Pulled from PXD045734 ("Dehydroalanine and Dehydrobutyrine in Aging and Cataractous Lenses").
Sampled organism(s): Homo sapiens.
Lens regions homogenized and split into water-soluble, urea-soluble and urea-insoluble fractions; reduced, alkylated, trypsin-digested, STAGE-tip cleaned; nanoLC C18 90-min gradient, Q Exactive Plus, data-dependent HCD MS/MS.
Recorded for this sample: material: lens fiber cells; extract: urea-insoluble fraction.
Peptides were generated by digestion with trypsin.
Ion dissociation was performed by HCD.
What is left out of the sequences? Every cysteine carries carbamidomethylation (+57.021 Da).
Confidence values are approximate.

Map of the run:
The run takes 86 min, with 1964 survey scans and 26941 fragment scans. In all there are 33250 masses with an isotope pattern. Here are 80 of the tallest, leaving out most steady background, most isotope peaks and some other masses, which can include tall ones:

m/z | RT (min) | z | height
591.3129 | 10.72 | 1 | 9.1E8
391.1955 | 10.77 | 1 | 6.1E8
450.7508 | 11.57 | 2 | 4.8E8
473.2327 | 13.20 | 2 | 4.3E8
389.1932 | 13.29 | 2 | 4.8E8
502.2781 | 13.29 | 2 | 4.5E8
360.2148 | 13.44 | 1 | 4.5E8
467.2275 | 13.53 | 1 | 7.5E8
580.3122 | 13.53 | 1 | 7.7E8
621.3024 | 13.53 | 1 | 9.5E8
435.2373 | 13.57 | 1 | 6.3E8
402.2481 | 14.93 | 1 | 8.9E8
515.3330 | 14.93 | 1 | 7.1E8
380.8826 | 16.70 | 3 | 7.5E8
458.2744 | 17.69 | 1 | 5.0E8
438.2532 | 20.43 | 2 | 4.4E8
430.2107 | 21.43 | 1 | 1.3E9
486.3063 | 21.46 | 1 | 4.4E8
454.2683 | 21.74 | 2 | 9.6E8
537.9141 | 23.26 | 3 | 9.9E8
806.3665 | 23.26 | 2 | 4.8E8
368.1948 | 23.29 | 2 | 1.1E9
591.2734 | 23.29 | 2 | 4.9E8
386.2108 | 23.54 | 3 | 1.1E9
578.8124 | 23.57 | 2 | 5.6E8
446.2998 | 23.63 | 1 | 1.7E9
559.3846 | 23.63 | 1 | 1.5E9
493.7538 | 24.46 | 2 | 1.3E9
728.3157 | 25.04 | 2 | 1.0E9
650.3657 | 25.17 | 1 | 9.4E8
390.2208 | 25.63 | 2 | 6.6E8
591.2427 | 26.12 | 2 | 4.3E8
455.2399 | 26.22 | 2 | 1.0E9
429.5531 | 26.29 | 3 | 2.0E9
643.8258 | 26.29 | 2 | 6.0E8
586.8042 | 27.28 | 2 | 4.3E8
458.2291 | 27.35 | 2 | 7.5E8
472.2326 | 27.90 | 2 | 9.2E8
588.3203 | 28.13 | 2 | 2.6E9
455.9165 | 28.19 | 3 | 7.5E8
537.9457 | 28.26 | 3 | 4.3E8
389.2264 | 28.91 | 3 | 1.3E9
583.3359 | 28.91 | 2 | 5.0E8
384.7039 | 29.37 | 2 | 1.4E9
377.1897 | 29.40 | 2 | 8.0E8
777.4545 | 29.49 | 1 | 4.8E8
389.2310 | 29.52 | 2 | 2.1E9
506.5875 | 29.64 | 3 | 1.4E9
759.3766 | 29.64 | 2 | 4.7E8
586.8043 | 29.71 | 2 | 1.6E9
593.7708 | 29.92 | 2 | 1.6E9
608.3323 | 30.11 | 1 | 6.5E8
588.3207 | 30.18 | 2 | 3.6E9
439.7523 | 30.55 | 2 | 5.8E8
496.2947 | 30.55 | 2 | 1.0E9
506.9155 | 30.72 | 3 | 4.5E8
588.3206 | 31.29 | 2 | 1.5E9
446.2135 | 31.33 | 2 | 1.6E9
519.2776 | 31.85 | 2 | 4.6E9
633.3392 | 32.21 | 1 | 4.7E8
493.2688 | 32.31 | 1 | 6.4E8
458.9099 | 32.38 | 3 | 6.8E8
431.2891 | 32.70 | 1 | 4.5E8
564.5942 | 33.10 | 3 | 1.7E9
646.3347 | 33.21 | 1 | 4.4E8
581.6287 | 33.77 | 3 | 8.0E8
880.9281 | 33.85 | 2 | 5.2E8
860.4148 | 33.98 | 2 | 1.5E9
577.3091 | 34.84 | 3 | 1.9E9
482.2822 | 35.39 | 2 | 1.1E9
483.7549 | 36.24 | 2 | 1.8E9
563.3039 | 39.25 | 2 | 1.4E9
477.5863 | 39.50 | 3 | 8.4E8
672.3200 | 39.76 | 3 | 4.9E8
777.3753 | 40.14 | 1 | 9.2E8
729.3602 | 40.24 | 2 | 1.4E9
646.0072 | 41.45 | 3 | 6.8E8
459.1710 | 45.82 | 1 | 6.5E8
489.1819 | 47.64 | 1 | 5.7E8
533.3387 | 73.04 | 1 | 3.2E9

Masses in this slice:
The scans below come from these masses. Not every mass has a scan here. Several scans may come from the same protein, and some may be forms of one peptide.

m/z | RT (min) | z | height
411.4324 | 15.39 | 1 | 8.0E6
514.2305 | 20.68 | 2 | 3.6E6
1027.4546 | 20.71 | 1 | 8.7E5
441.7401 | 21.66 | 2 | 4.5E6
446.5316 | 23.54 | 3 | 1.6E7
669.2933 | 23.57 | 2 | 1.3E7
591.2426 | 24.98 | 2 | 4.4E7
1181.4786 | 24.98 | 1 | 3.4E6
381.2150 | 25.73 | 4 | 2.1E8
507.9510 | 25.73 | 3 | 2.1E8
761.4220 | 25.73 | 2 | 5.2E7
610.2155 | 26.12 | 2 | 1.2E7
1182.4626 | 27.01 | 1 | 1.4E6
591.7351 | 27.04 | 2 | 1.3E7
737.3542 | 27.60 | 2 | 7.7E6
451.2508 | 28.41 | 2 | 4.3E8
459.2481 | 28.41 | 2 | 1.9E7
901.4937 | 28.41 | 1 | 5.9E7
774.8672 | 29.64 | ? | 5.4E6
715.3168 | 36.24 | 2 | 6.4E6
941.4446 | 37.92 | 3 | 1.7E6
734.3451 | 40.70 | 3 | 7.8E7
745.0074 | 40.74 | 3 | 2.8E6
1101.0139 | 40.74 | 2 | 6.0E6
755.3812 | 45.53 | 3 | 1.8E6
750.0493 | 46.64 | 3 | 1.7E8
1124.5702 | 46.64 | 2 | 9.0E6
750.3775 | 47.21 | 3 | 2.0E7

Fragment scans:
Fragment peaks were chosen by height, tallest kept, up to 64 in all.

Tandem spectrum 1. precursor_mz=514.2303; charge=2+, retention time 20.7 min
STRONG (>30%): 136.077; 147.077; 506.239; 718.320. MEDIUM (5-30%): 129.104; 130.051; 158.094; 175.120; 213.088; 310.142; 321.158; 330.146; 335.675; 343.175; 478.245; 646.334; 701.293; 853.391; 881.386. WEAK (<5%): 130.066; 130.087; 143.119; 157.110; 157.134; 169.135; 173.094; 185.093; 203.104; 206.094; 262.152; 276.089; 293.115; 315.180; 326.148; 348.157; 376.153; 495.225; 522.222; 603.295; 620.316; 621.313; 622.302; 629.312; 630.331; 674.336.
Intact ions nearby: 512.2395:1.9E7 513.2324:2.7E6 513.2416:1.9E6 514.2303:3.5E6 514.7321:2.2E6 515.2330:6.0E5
Proposed sequence: RGEYPDYQ (0.99)
Interpreted peaks: y1 = 147.077, y2 = 310.142, y4 = 522.222, b3 = 343.175, b4 = 506.239, b5 = 603.295, b6 = 718.320, b7 = 881.386, y1-NH3 = 130.051, y2-NH3 = 293.115, b3-NH3 = 326.148, b6-NH3 = 701.293, a3 = 315.180, a4 = 478.245, a7 = 853.391, internal-PD-CO = 185.093, internal-PD = 213.088, internal-YPD = 376.153, Y immonium = 136.077

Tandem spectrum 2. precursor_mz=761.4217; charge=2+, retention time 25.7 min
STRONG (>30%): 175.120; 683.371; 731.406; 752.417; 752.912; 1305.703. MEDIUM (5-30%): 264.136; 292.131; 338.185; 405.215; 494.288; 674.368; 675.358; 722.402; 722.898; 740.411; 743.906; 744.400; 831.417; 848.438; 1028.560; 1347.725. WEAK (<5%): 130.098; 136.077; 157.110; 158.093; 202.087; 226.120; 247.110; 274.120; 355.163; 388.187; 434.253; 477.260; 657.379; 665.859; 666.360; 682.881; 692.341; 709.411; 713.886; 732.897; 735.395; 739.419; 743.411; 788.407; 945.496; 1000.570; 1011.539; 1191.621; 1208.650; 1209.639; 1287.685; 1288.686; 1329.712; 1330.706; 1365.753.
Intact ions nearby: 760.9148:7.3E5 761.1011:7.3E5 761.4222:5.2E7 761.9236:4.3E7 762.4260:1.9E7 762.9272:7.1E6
Proposed sequence: QYLLRPQEYRR (0.99)
Interpreted peaks: y1 = 175.120, y3 = 494.288, y6 = 848.438, b2 = 292.131, b3 = 405.215, b8 = 1028.560, b9 = 1191.621, b10 = 1347.725, b10(2+) = 674.368, y1-H2O = 157.110, y1-NH3 = 158.093, y3-NH3 = 477.260, y6-NH3 = 831.417, b2-H2O = 274.120, b3-NH3 = 388.187, b5-NH3 = 657.379, b8-NH3 = 1011.539, b10-H2O = 1329.712, b10-NH3 = 1330.706, b10-NH3(2+) = 665.859, a2 = 264.136, a8 = 1000.570, p-H2O(2+) = 752.417, p-NH3(2+) = 752.912, internal-PQ = 226.120, internal-PQE = 355.163, Y immonium = 136.077, b10-NH3(2+) isotope = 666.360

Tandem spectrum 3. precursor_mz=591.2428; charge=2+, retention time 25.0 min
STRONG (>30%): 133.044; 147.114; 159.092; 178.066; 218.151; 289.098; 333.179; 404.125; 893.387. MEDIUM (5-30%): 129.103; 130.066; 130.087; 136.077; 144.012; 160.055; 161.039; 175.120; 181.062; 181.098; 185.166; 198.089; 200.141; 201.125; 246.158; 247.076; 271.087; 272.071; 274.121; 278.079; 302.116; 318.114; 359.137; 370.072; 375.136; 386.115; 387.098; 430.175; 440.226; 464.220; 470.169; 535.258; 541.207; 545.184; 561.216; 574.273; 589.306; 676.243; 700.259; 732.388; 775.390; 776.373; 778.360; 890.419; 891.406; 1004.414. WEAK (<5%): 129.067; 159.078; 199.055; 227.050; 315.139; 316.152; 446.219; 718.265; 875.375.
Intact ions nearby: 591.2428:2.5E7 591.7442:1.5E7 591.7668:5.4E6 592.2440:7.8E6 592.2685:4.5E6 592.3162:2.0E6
Proposed sequence: CQDWGAMDAK (0.99)
Interpreted peaks: y1 = 147.114, y2 = 218.151, y3 = 333.179, y4 = 464.220, y5 = 535.258, y7 = 778.360, y8 = 893.387, b2 = 289.098, b3 = 404.125, b6 = 718.265, y1-H2O = 129.103, y1-NH3 = 130.087, y2-H2O = 200.141, y2-NH3 = 201.125, y3-NH3 = 316.152, y6-H2O = 574.273, y8-H2O = 875.375, y9-NH3 = 1004.414, b2-H2O = 271.087, b2-NH3 = 272.071, b3-H2O = 386.115, b3-NH3 = 387.098, b6-H2O = 700.259, a1 = 133.044, internal-GA = 129.067, internal-MD = 247.076, internal-DW-CO = 274.121, internal-DW = 302.116, internal-AMD = 318.114, internal-DWG = 359.137, internal-GAMD = 375.136, internal-QDW = 430.175, W immonium = 159.092

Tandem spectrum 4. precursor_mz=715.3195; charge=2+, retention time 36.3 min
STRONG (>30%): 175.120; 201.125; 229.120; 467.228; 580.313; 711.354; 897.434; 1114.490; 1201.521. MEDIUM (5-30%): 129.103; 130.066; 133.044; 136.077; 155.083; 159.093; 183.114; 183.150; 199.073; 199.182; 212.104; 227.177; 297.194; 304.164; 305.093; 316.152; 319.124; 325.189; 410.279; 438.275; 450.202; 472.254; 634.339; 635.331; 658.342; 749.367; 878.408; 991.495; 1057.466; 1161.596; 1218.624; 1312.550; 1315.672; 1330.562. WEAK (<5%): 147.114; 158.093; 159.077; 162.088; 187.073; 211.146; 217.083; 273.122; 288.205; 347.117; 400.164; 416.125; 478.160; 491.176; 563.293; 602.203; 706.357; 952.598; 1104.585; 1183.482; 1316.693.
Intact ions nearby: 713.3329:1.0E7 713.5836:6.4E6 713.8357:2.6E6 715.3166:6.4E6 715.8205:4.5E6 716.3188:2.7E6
Proposed sequence: VESGCWMLYER (0.50) / VESGCWMIYER (0.50)
Interpreted peaks (top candidate): y1 = 175.120, y2 = 304.164, y3 = 467.228, y4 = 580.313, y5 = 711.354, y6 = 897.434, y7 = 1057.466, y8 = 1114.490, y9 = 1201.521, y10 = 1330.562, b2 = 229.120, b3 = 316.152, y1-NH3 = 158.093, y3-NH3 = 450.202, y10-H2O = 1312.550, a2 = 201.125, internal-ES-H2O = 199.073, internal-ES = 217.083, internal-SGC = 305.093, internal-CW-CO = 319.124, internal-CW = 347.117, internal-CWM = 478.160, internal-SGCW = 491.176, C(cam) immonium = 133.044, Y immonium = 136.077, W immonium = 159.093

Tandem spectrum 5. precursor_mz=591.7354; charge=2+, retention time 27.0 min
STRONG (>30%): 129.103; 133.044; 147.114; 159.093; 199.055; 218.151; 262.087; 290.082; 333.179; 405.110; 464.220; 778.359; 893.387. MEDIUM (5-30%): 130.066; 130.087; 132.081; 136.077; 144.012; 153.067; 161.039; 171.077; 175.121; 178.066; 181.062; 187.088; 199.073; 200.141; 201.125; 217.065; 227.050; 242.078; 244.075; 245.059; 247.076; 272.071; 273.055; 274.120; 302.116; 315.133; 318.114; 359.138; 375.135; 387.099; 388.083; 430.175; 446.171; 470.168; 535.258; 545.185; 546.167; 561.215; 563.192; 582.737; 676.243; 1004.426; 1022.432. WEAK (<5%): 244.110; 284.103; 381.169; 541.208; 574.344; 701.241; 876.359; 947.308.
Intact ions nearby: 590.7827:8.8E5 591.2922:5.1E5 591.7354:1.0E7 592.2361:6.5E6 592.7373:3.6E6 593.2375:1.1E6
Relative to scan 3, this peptide measures about 0.99 Da heavier. Shared peaks include scan 3's y1, y2, y3, y4, y5, y7 and y8. Moved by the same mass: scan 3's b2 to 290.082, b3 to 405.110.
Proposed sequence: CQ[Deamidated]DWGAMDAK (0.99)
Interpreted peaks: y1 = 147.114, y2 = 218.151, y3 = 333.179, y4 = 464.220, y5 = 535.258, y7 = 778.359, y8 = 893.387, y9 = 1022.432, b2 = 290.082, b3 = 405.110, y1-H2O = 129.103, y1-NH3 = 130.087, y2-H2O = 200.141, y2-NH3 = 201.125, y7-NH3(2+) = 381.169, y8-NH3 = 876.359, y9-H2O = 1004.426, b2-H2O = 272.071, b2-NH3 = 273.055, b3-H2O = 387.099, b3-NH3 = 388.083, b6-H2O = 701.241, b8-H2O = 947.308, a1 = 133.044, a2 = 262.087, internal-WG = 244.110, internal-MD = 247.076, internal-DW-CO = 274.120, internal-DW = 302.116, internal-AMD = 318.114, internal-DWG = 359.138, internal-GAMD = 375.135, internal-DWGA = 430.175, W immonium = 159.093

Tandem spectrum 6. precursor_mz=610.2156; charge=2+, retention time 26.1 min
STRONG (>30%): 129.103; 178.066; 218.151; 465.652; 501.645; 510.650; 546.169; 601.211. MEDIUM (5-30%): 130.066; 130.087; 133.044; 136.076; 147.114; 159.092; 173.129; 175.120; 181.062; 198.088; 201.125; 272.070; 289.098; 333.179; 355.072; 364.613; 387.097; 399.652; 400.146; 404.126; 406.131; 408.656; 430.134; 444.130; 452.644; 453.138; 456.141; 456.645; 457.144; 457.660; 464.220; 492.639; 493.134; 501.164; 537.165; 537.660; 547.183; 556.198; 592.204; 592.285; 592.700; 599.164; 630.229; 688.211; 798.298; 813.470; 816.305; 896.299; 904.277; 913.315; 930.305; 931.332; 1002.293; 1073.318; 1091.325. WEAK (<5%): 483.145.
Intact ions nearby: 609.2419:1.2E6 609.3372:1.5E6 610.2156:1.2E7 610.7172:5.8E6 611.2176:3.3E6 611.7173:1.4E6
Proposed sequence: unknown

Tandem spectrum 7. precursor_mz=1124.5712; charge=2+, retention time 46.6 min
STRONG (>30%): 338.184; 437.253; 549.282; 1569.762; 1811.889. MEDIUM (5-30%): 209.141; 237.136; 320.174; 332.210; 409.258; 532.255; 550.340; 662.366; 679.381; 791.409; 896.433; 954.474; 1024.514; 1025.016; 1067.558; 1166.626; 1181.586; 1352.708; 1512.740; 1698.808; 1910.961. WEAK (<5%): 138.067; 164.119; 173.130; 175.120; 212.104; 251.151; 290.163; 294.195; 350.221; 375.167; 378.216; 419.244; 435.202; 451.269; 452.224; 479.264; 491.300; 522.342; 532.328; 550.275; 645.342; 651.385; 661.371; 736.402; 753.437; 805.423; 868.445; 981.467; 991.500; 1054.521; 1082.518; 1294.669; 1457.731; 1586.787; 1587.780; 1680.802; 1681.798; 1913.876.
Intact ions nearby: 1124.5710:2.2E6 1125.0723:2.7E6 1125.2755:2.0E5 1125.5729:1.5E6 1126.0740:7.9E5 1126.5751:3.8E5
Proposed sequence: SLHVLEGCWVLYELPNYR (0.99)
Interpreted peaks: y1 = 175.120, y3 = 452.224, y4 = 549.282, y5 = 662.366, y6 = 791.409, y7 = 954.474, y8 = 1067.558, y9 = 1166.626, y10 = 1352.708, y11 = 1512.740, y12 = 1569.762, y13 = 1698.808, y14 = 1811.889, y16(2+) = 1024.514, b3 = 338.184, b4 = 437.253, b5 = 550.340, b6 = 679.381, b7 = 736.402, b8 = 896.433, b9 = 1082.518, b10 = 1181.586, b11 = 1294.669, b12 = 1457.731, b13 = 1586.787, b16 = 1910.961, y3-NH3 = 435.202, y4-NH3 = 532.255, y5-NH3 = 645.342, y13-H2O = 1680.802, b3-H2O = 320.174, b4-H2O = 419.244, b5-H2O = 532.328, b6-H2O = 661.371, a2 = 173.130, a4 = 409.258, a5 = 522.342, a6 = 651.385, a8 = 868.445, a9 = 1054.521, internal-HV-CO = 209.141, internal-PN = 212.104, internal-HV = 237.136, internal-LH = 251.151, internal-LHV = 350.221, internal-PNY = 375.167, internal-HVLE = 479.264, y16(2+) isotope = 1025.016, b13 isotope = 1587.780, y13-H2O isotope = 1681.798

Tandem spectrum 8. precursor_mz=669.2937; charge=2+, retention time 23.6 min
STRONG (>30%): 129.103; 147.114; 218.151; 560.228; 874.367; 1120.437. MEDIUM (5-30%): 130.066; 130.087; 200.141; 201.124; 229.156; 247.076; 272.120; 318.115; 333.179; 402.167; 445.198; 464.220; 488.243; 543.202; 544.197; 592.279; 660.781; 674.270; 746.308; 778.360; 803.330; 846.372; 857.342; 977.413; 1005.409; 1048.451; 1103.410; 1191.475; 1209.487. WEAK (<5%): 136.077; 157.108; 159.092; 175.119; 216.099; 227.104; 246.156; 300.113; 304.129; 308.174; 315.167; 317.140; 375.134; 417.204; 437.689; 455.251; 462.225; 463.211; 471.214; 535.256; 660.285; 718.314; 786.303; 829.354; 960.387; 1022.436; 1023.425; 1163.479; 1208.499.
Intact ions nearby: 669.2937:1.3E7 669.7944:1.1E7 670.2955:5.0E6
Compared with scan 3, the neutral mass is about 156.10 Da heavier. The peaks in common include scan 3's y1, y2, y3, y4, y5 and y7. Shifted by that mass: scan 3's b2 to 445.198 (b3 here), b3 to 560.228 (b4 here), b6 to 874.367 (b7 here).
Proposed sequence: RCQDWGAMDAK (0.99)
Interpreted peaks: y1 = 147.114, y2 = 218.151, y3 = 333.179, y4 = 464.220, y5 = 535.256, y6 = 592.279, y7 = 778.360, b2 = 317.140, b3 = 445.198, b4 = 560.228, b5 = 746.308, b6 = 803.330, b6(2+) = 402.167, b7 = 874.367, b7(2+) = 437.689, b8 = 1005.409, b9 = 1120.437, b10 = 1191.475, y1-H2O = 129.103, y1-NH3 = 130.087, y2-H2O = 200.141, y2-NH3 = 201.124, y3-H2O = 315.167, b2-NH3 = 300.113, b4-NH3 = 543.202, b6-NH3 = 786.303, b7-NH3 = 857.342, b9-NH3 = 1103.410, a3 = 417.204, a5 = 718.314, a7 = 846.372, a8 = 977.413, a10 = 1163.479, p-H2O(2+) = 660.285, p-NH3(2+) = 660.781, internal-MD = 247.076, internal-AMD = 318.115, internal-GAMD = 375.134, W immonium = 159.092

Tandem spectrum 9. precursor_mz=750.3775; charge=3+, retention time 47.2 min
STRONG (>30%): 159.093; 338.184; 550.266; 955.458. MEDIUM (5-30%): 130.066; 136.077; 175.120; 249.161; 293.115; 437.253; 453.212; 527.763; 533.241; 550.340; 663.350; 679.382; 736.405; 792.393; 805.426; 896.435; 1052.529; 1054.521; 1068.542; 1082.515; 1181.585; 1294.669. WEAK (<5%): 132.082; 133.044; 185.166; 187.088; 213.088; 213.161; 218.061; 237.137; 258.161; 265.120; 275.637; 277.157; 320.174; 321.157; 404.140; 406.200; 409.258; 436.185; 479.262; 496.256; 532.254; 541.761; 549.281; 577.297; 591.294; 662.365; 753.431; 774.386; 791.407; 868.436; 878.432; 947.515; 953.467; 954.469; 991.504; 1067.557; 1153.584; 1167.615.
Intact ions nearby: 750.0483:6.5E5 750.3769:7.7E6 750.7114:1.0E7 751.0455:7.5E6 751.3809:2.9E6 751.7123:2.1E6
Against scan 7, this peptide measures about 0.98 Da heavier. Shared peaks include scan 7's b5, b6, b7, b8, b9, b10, b11 and y1. Moved by the same mass: that scan's y3 to 453.212, y4 to 550.266, y5 to 663.350, y6 to 792.393, y7 to 955.458.
Proposed sequence: SLHVLEGCWVLYELPN[Deamidated]YR (0.95)
Interpreted peaks: y1 = 175.120, y3 = 453.212, y4 = 550.266, y4(2+) = 275.637, y5 = 663.350, y6 = 792.393, y7 = 955.458, y8 = 1068.542, y9 = 1167.615, b3 = 338.184, b4 = 437.253, b5 = 550.340, b6 = 679.382, b7 = 736.405, b8 = 896.435, b9 = 1082.515, b9(2+) = 541.761, b10 = 1181.585, b10(2+) = 591.294, b11 = 1294.669, y2-NH3 = 321.157, y3-NH3 = 436.185, y4-H2O = 532.254, y4-NH3 = 533.241, y6-H2O = 774.386, b3-H2O = 320.174, b8-H2O = 878.432, a4 = 409.258, a8 = 868.436, a9 = 1054.521, a10 = 1153.584, internal-VL-CO = 185.166, internal-PN[Deamidated] = 213.088, internal-VL = 213.161, internal-GC = 218.061, internal-HV = 237.137, internal-LY-CO = 249.161, internal-YE-CO = 265.120, internal-LY = 277.157, internal-YE = 293.115, internal-GCW = 404.140, internal-LYE = 406.200, internal-HVLE = 479.262, C(cam) immonium = 133.044, Y immonium = 136.077, W immonium = 159.093

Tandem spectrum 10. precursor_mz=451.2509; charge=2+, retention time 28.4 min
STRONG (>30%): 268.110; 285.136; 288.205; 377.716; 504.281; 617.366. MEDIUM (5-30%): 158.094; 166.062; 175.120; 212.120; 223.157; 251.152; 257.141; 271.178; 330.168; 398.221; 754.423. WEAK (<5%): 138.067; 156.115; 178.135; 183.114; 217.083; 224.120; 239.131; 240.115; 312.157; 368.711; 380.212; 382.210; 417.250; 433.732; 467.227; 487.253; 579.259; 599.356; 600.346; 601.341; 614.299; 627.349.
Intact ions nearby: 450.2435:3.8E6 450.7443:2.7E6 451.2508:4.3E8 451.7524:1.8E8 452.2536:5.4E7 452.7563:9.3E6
Proposed sequence: FHLSEIR (0.99)
Interpreted peaks: y1 = 175.120, y2 = 288.205, y3 = 417.250, y4 = 504.281, y5 = 617.366, y6 = 754.423, y6(2+) = 377.716, b2 = 285.136, b3 = 398.221, b5 = 614.299, y1-NH3 = 158.094, y2-NH3 = 271.178, y4-NH3 = 487.253, y5-H2O = 599.356, y6-H2O(2+) = 368.711, b3-H2O = 380.212, a2 = 257.141, internal-SE = 217.083, internal-HL-CO = 223.157, internal-HL = 251.152, internal-LSE-H2O = 312.157, internal-LSE = 330.168, internal-HLSE = 467.227

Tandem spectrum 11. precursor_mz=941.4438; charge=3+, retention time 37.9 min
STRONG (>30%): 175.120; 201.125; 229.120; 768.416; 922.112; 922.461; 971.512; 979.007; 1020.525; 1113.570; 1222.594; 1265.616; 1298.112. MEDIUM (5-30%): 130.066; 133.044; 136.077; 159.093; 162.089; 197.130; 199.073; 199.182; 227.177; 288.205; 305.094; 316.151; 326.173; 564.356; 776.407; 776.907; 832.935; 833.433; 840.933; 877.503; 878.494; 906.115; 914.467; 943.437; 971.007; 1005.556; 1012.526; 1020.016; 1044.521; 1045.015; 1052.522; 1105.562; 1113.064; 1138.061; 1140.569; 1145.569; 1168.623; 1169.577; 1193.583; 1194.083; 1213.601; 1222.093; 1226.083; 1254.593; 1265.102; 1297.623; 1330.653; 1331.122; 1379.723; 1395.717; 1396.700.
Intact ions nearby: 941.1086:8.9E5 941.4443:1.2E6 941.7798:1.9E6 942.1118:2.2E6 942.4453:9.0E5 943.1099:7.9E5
Proposed sequence: VESGCWM[Oxidation]LYERP[Oxidation]NYQGQQYLLR (0.50) / VESGCW[Oxidation]MLYERP[Oxidation]NYQGQQYLLR (0.10) / VESGCW[Oxidation]M[Oxidation]LYERPNYQGQQYLLR (0.05)
Interpreted peaks (top candidate): y1 = 175.120, y2 = 288.205, y4 = 564.356, y7 = 877.503, y8 = 1005.556, y9 = 1168.623, y11 = 1395.717, y12(2+) = 776.407, y13(2+) = 840.933, y14(2+) = 922.461, y15(2+) = 979.007, y16(2+) = 1052.522, y17(2+) = 1145.569, y20(2+) = 1297.623, b2 = 229.120, b3 = 316.151, y10-NH3 = 1265.616, y16-CH4SO(2+) = 1020.525, y17-CH4SO(2+) = 1113.570, a2 = 201.125, internal-LL-CO = 199.182, internal-LL = 227.177, internal-SGC = 305.094, C(cam) immonium = 133.044, Y immonium = 136.077, W immonium = 159.093, y12(2+) isotope = 776.907

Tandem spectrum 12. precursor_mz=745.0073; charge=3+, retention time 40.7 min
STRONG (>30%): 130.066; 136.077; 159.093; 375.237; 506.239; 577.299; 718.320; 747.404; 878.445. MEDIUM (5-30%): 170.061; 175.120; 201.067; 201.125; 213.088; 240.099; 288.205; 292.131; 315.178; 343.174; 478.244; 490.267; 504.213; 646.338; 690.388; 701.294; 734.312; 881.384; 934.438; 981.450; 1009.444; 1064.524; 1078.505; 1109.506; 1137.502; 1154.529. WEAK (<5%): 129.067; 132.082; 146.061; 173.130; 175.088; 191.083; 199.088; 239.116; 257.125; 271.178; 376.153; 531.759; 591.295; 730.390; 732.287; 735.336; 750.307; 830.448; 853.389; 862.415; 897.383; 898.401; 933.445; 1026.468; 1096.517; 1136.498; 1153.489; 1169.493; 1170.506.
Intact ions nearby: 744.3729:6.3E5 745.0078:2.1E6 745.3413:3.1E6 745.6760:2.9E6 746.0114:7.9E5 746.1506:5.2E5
Relative to scan 1, the neutral mass is about 1205.55 Da heavier. The peaks in common include that scan's b3, b4, b6 and b7.
Proposed sequence: RGEYPDYQQW[Dioxidation]MGLSDSIR (0.90)
Interpreted peaks: y1 = 175.120, y2 = 288.205, y3 = 375.237, y4 = 490.267, y5 = 577.299, y6 = 690.388, y7 = 747.404, y8 = 878.445, y9 = 1096.517, b3 = 343.174, b4 = 506.239, b6 = 718.320, b7 = 881.384, b8 = 1009.444, b9 = 1137.502, y2-NH3 = 271.178, y9-H2O = 1078.505, b6-NH3 = 701.294, a3 = 315.178, a4 = 478.244, a7 = 853.389, a8 = 981.450, a9 = 1109.506, internal-LS-CO = 173.130, internal-LS = 201.125, internal-PD = 213.088, internal-QQ = 257.125, internal-YQ = 292.131, internal-YPD = 376.153, internal-PDYQ = 504.213, Y immonium = 136.077, W immonium = 159.093

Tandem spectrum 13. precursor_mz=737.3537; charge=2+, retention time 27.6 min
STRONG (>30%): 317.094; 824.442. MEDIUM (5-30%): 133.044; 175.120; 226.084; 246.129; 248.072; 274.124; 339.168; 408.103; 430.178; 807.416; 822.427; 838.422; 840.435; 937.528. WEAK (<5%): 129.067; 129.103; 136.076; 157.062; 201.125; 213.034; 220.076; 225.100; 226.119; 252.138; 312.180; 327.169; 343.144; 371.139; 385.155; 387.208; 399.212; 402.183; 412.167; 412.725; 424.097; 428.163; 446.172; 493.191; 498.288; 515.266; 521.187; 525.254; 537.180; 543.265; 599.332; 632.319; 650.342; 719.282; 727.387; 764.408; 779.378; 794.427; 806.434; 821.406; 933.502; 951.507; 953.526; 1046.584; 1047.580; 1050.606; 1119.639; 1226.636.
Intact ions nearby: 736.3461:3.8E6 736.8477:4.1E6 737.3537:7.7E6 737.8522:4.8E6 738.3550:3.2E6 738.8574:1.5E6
Proposed sequence: unidentified

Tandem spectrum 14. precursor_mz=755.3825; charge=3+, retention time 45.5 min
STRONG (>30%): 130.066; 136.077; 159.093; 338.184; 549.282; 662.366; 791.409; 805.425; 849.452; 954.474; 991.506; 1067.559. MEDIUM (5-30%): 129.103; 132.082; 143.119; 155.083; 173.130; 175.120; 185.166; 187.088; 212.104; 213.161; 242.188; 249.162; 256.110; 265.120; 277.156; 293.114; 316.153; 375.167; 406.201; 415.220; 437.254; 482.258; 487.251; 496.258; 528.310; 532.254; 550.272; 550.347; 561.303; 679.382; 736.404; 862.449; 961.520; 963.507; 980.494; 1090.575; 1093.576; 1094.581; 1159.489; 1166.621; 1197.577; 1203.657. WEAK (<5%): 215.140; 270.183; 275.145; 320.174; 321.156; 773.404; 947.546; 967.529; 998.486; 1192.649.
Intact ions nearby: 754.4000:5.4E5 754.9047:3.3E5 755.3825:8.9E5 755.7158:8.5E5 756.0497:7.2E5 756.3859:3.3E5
Against scan 7, the neutral mass is about 16.00 Da heavier. The peaks in common include that scan's b7, y1, y4, y5, y6, y7, y8 and y9. Shifted by that mass: that scan's b10 to 1197.577.
Proposed sequence: SLHVLEGCW[Oxidation]VLYELPNYR (0.90)
Interpreted peaks: y1 = 175.120, y4 = 549.282, y4(2+) = 275.145, y5 = 662.366, y6 = 791.409, y7 = 954.474, y8 = 1067.559, y9 = 1166.621, b3 = 338.184, b4 = 437.254, b6 = 679.382, b7 = 736.404, b10 = 1197.577, y2-NH3 = 321.156, y4-NH3 = 532.254, y6-H2O = 773.404, b3-H2O = 320.174, a2 = 173.130, internal-VL-CO = 185.166, internal-PN = 212.104, internal-VL = 213.161, internal-LY-CO = 249.162, internal-YE-CO = 265.120, internal-LY = 277.156, internal-YE = 293.114, internal-PNY = 375.167, internal-LYE = 406.201, Y immonium = 136.077, W immonium = 159.093

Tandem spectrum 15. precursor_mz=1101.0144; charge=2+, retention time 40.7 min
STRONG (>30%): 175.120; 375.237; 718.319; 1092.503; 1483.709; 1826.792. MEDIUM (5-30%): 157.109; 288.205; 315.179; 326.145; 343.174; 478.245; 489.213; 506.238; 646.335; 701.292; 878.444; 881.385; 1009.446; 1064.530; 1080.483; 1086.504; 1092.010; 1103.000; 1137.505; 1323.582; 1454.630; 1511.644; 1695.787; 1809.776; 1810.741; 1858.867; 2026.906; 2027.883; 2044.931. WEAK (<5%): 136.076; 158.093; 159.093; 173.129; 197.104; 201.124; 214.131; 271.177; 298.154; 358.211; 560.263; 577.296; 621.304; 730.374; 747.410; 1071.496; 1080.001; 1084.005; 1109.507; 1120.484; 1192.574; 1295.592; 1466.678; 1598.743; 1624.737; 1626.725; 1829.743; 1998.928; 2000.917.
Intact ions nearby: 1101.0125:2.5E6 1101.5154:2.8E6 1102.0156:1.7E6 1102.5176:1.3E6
Against scan 12, this peptide measures about 31.99 Da lighter. Shared peaks include that scan's b8, b9, y1, y2, y3, y5, y7 and y8. Shifted by that mass: scan 12's y9 to 1064.530.
Proposed sequence: RGEYPDYQQWMGLSDSIR (0.99)
Interpreted peaks: y1 = 175.120, y2 = 288.205, y3 = 375.237, y5 = 577.296, y7 = 747.410, y8 = 878.444, y9 = 1064.530, y10 = 1192.574, y12 = 1483.709, y13 = 1598.743, y14 = 1695.787, y15 = 1858.867, y17 = 2044.931, b2 = 214.131, b3 = 343.174, b4 = 506.238, b6 = 718.319, b7 = 881.385, b8 = 1009.446, b9 = 1137.505, b10 = 1323.582, b11 = 1454.630, b12 = 1511.644, b13 = 1624.737, b15 = 1826.792, b17 = 2026.906, y1-H2O = 157.109, y1-NH3 = 158.093, y2-NH3 = 271.177, y3-NH3 = 358.211, y7-NH3 = 730.374, y12-NH3 = 1466.678, y17-NH3 = 2027.883, b2-NH3 = 197.104, b3-NH3 = 326.145, b4-NH3 = 489.213, b6-NH3 = 701.292, b9-NH3 = 1120.484, b15-NH3 = 1809.776, a3 = 315.179, a4 = 478.245, a9 = 1109.507, a10 = 1295.592, p-H2O(2+) = 1092.010, p-NH3(2+) = 1092.503, internal-LS-CO = 173.129, internal-LS = 201.124, Y immonium = 136.076, W immonium = 159.093

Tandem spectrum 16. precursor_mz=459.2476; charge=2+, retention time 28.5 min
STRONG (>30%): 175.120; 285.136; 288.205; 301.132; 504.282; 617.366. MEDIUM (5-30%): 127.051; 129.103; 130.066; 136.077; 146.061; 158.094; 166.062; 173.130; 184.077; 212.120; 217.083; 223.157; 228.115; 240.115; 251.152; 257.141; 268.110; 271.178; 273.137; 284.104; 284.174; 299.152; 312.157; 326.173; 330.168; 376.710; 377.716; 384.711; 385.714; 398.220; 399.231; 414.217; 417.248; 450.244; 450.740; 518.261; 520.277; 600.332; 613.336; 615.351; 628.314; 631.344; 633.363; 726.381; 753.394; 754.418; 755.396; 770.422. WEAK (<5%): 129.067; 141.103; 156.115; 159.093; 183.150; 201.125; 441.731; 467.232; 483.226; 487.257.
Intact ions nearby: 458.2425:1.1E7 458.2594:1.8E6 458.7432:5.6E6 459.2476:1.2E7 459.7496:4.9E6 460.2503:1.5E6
Compared with scan 10, this peptide measures about 15.99 Da heavier. Recurring here: that scan's y1, y2, y3, y4 and y5. Shifted by that mass, divided by the ion's charge: that scan's b2 to 301.132, b3 to 414.217, y6 to 770.422, y6(2+) to 385.714.
Proposed sequence: FH[Oxidation]LSEIR (0.75)
Interpreted peaks: y1 = 175.120, y2 = 288.205, y3 = 417.248, y4 = 504.282, y5 = 617.366, y6 = 770.422, y6(2+) = 385.714, b2 = 301.132, b3 = 414.217, y1-NH3 = 158.094, y2-NH3 = 271.178, y4-NH3 = 487.257, y6-NH3 = 753.394, y6-H2O(2+) = 376.710, a2 = 273.137, p-H2O(2+) = 450.244, p-NH3(2+) = 450.740, internal-LS-CO = 173.130, internal-LS = 201.125, internal-SE = 217.083, internal-LSE-H2O = 312.157, internal-LSE = 330.168, internal-H[Oxidation]LSE = 483.226

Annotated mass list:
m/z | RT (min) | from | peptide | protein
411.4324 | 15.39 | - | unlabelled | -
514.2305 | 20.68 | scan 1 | RGEYPDYQ | CRYGC (or a close relative)
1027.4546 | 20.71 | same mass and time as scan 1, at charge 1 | RGEYPDYQ | CRYGC (or a close relative)
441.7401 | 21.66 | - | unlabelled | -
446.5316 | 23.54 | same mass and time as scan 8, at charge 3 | RCQDWGAMDAK | CRYGC
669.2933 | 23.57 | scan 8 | RCQDWGAMDAK | CRYGC
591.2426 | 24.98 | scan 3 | CQDWGAMDAK | CRYGC
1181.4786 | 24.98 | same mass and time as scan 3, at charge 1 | CQDWGAMDAK | CRYGC
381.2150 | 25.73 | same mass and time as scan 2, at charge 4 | QYLLRPQEYRR | CRYGC
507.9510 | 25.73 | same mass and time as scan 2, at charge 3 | QYLLRPQEYRR | CRYGC
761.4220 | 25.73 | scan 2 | QYLLRPQEYRR | CRYGC
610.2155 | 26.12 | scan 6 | unlabelled | -
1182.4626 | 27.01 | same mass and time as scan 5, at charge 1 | CQ[Deamidated]DWGAMDAK | CRYGC
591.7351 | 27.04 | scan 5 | CQ[Deamidated]DWGAMDAK | CRYGC
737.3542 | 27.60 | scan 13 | unlabelled | -
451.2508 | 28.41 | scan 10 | FHLSEIR | CRYGC
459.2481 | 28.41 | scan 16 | FH[Oxidation]LSEIR (uncertain) | CRYGC, if the peptide is right
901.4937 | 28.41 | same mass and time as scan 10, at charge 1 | FHLSEIR | CRYGC
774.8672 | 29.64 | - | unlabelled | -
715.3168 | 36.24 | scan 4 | VESGCWMLYER (I or L uncertain) | CRYGC (or a close relative)
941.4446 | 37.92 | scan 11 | VESGCWM[Oxidation]LYERP[Oxidation]NYQGQQYLLR (uncertain) | CRYGC, if the peptide is right
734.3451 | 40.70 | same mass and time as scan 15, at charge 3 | RGEYPDYQQWMGLSDSIR | CRYGC (or a close relative)
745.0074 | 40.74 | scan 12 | RGEYPDYQQW[Dioxidation]MGLSDSIR | CRYGC (or a close relative)
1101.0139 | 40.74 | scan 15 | RGEYPDYQQWMGLSDSIR | CRYGC (or a close relative)
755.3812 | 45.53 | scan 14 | SLHVLEGCW[Oxidation]VLYELPNYR | CRYGC
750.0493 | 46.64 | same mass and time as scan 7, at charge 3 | SLHVLEGCWVLYELPNYR | CRYGC
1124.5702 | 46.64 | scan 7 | SLHVLEGCWVLYELPNYR | CRYGC
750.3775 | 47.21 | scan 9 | SLHVLEGCWVLYELPN[Deamidated]YR | CRYGC

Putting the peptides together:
- Scans 1, 2, 3, 4, 5, 7, 8, 9, 10, 12, 14 and 15: 8 peptides of Gamma-crystallin C (CRYGC, P07315). These scans cover residues 38-48, 60-77, 116-140 and 143-163 of its 174 residues. 3 of the peptides could also come from a close relative. Scans 11 and 16 may belong here too.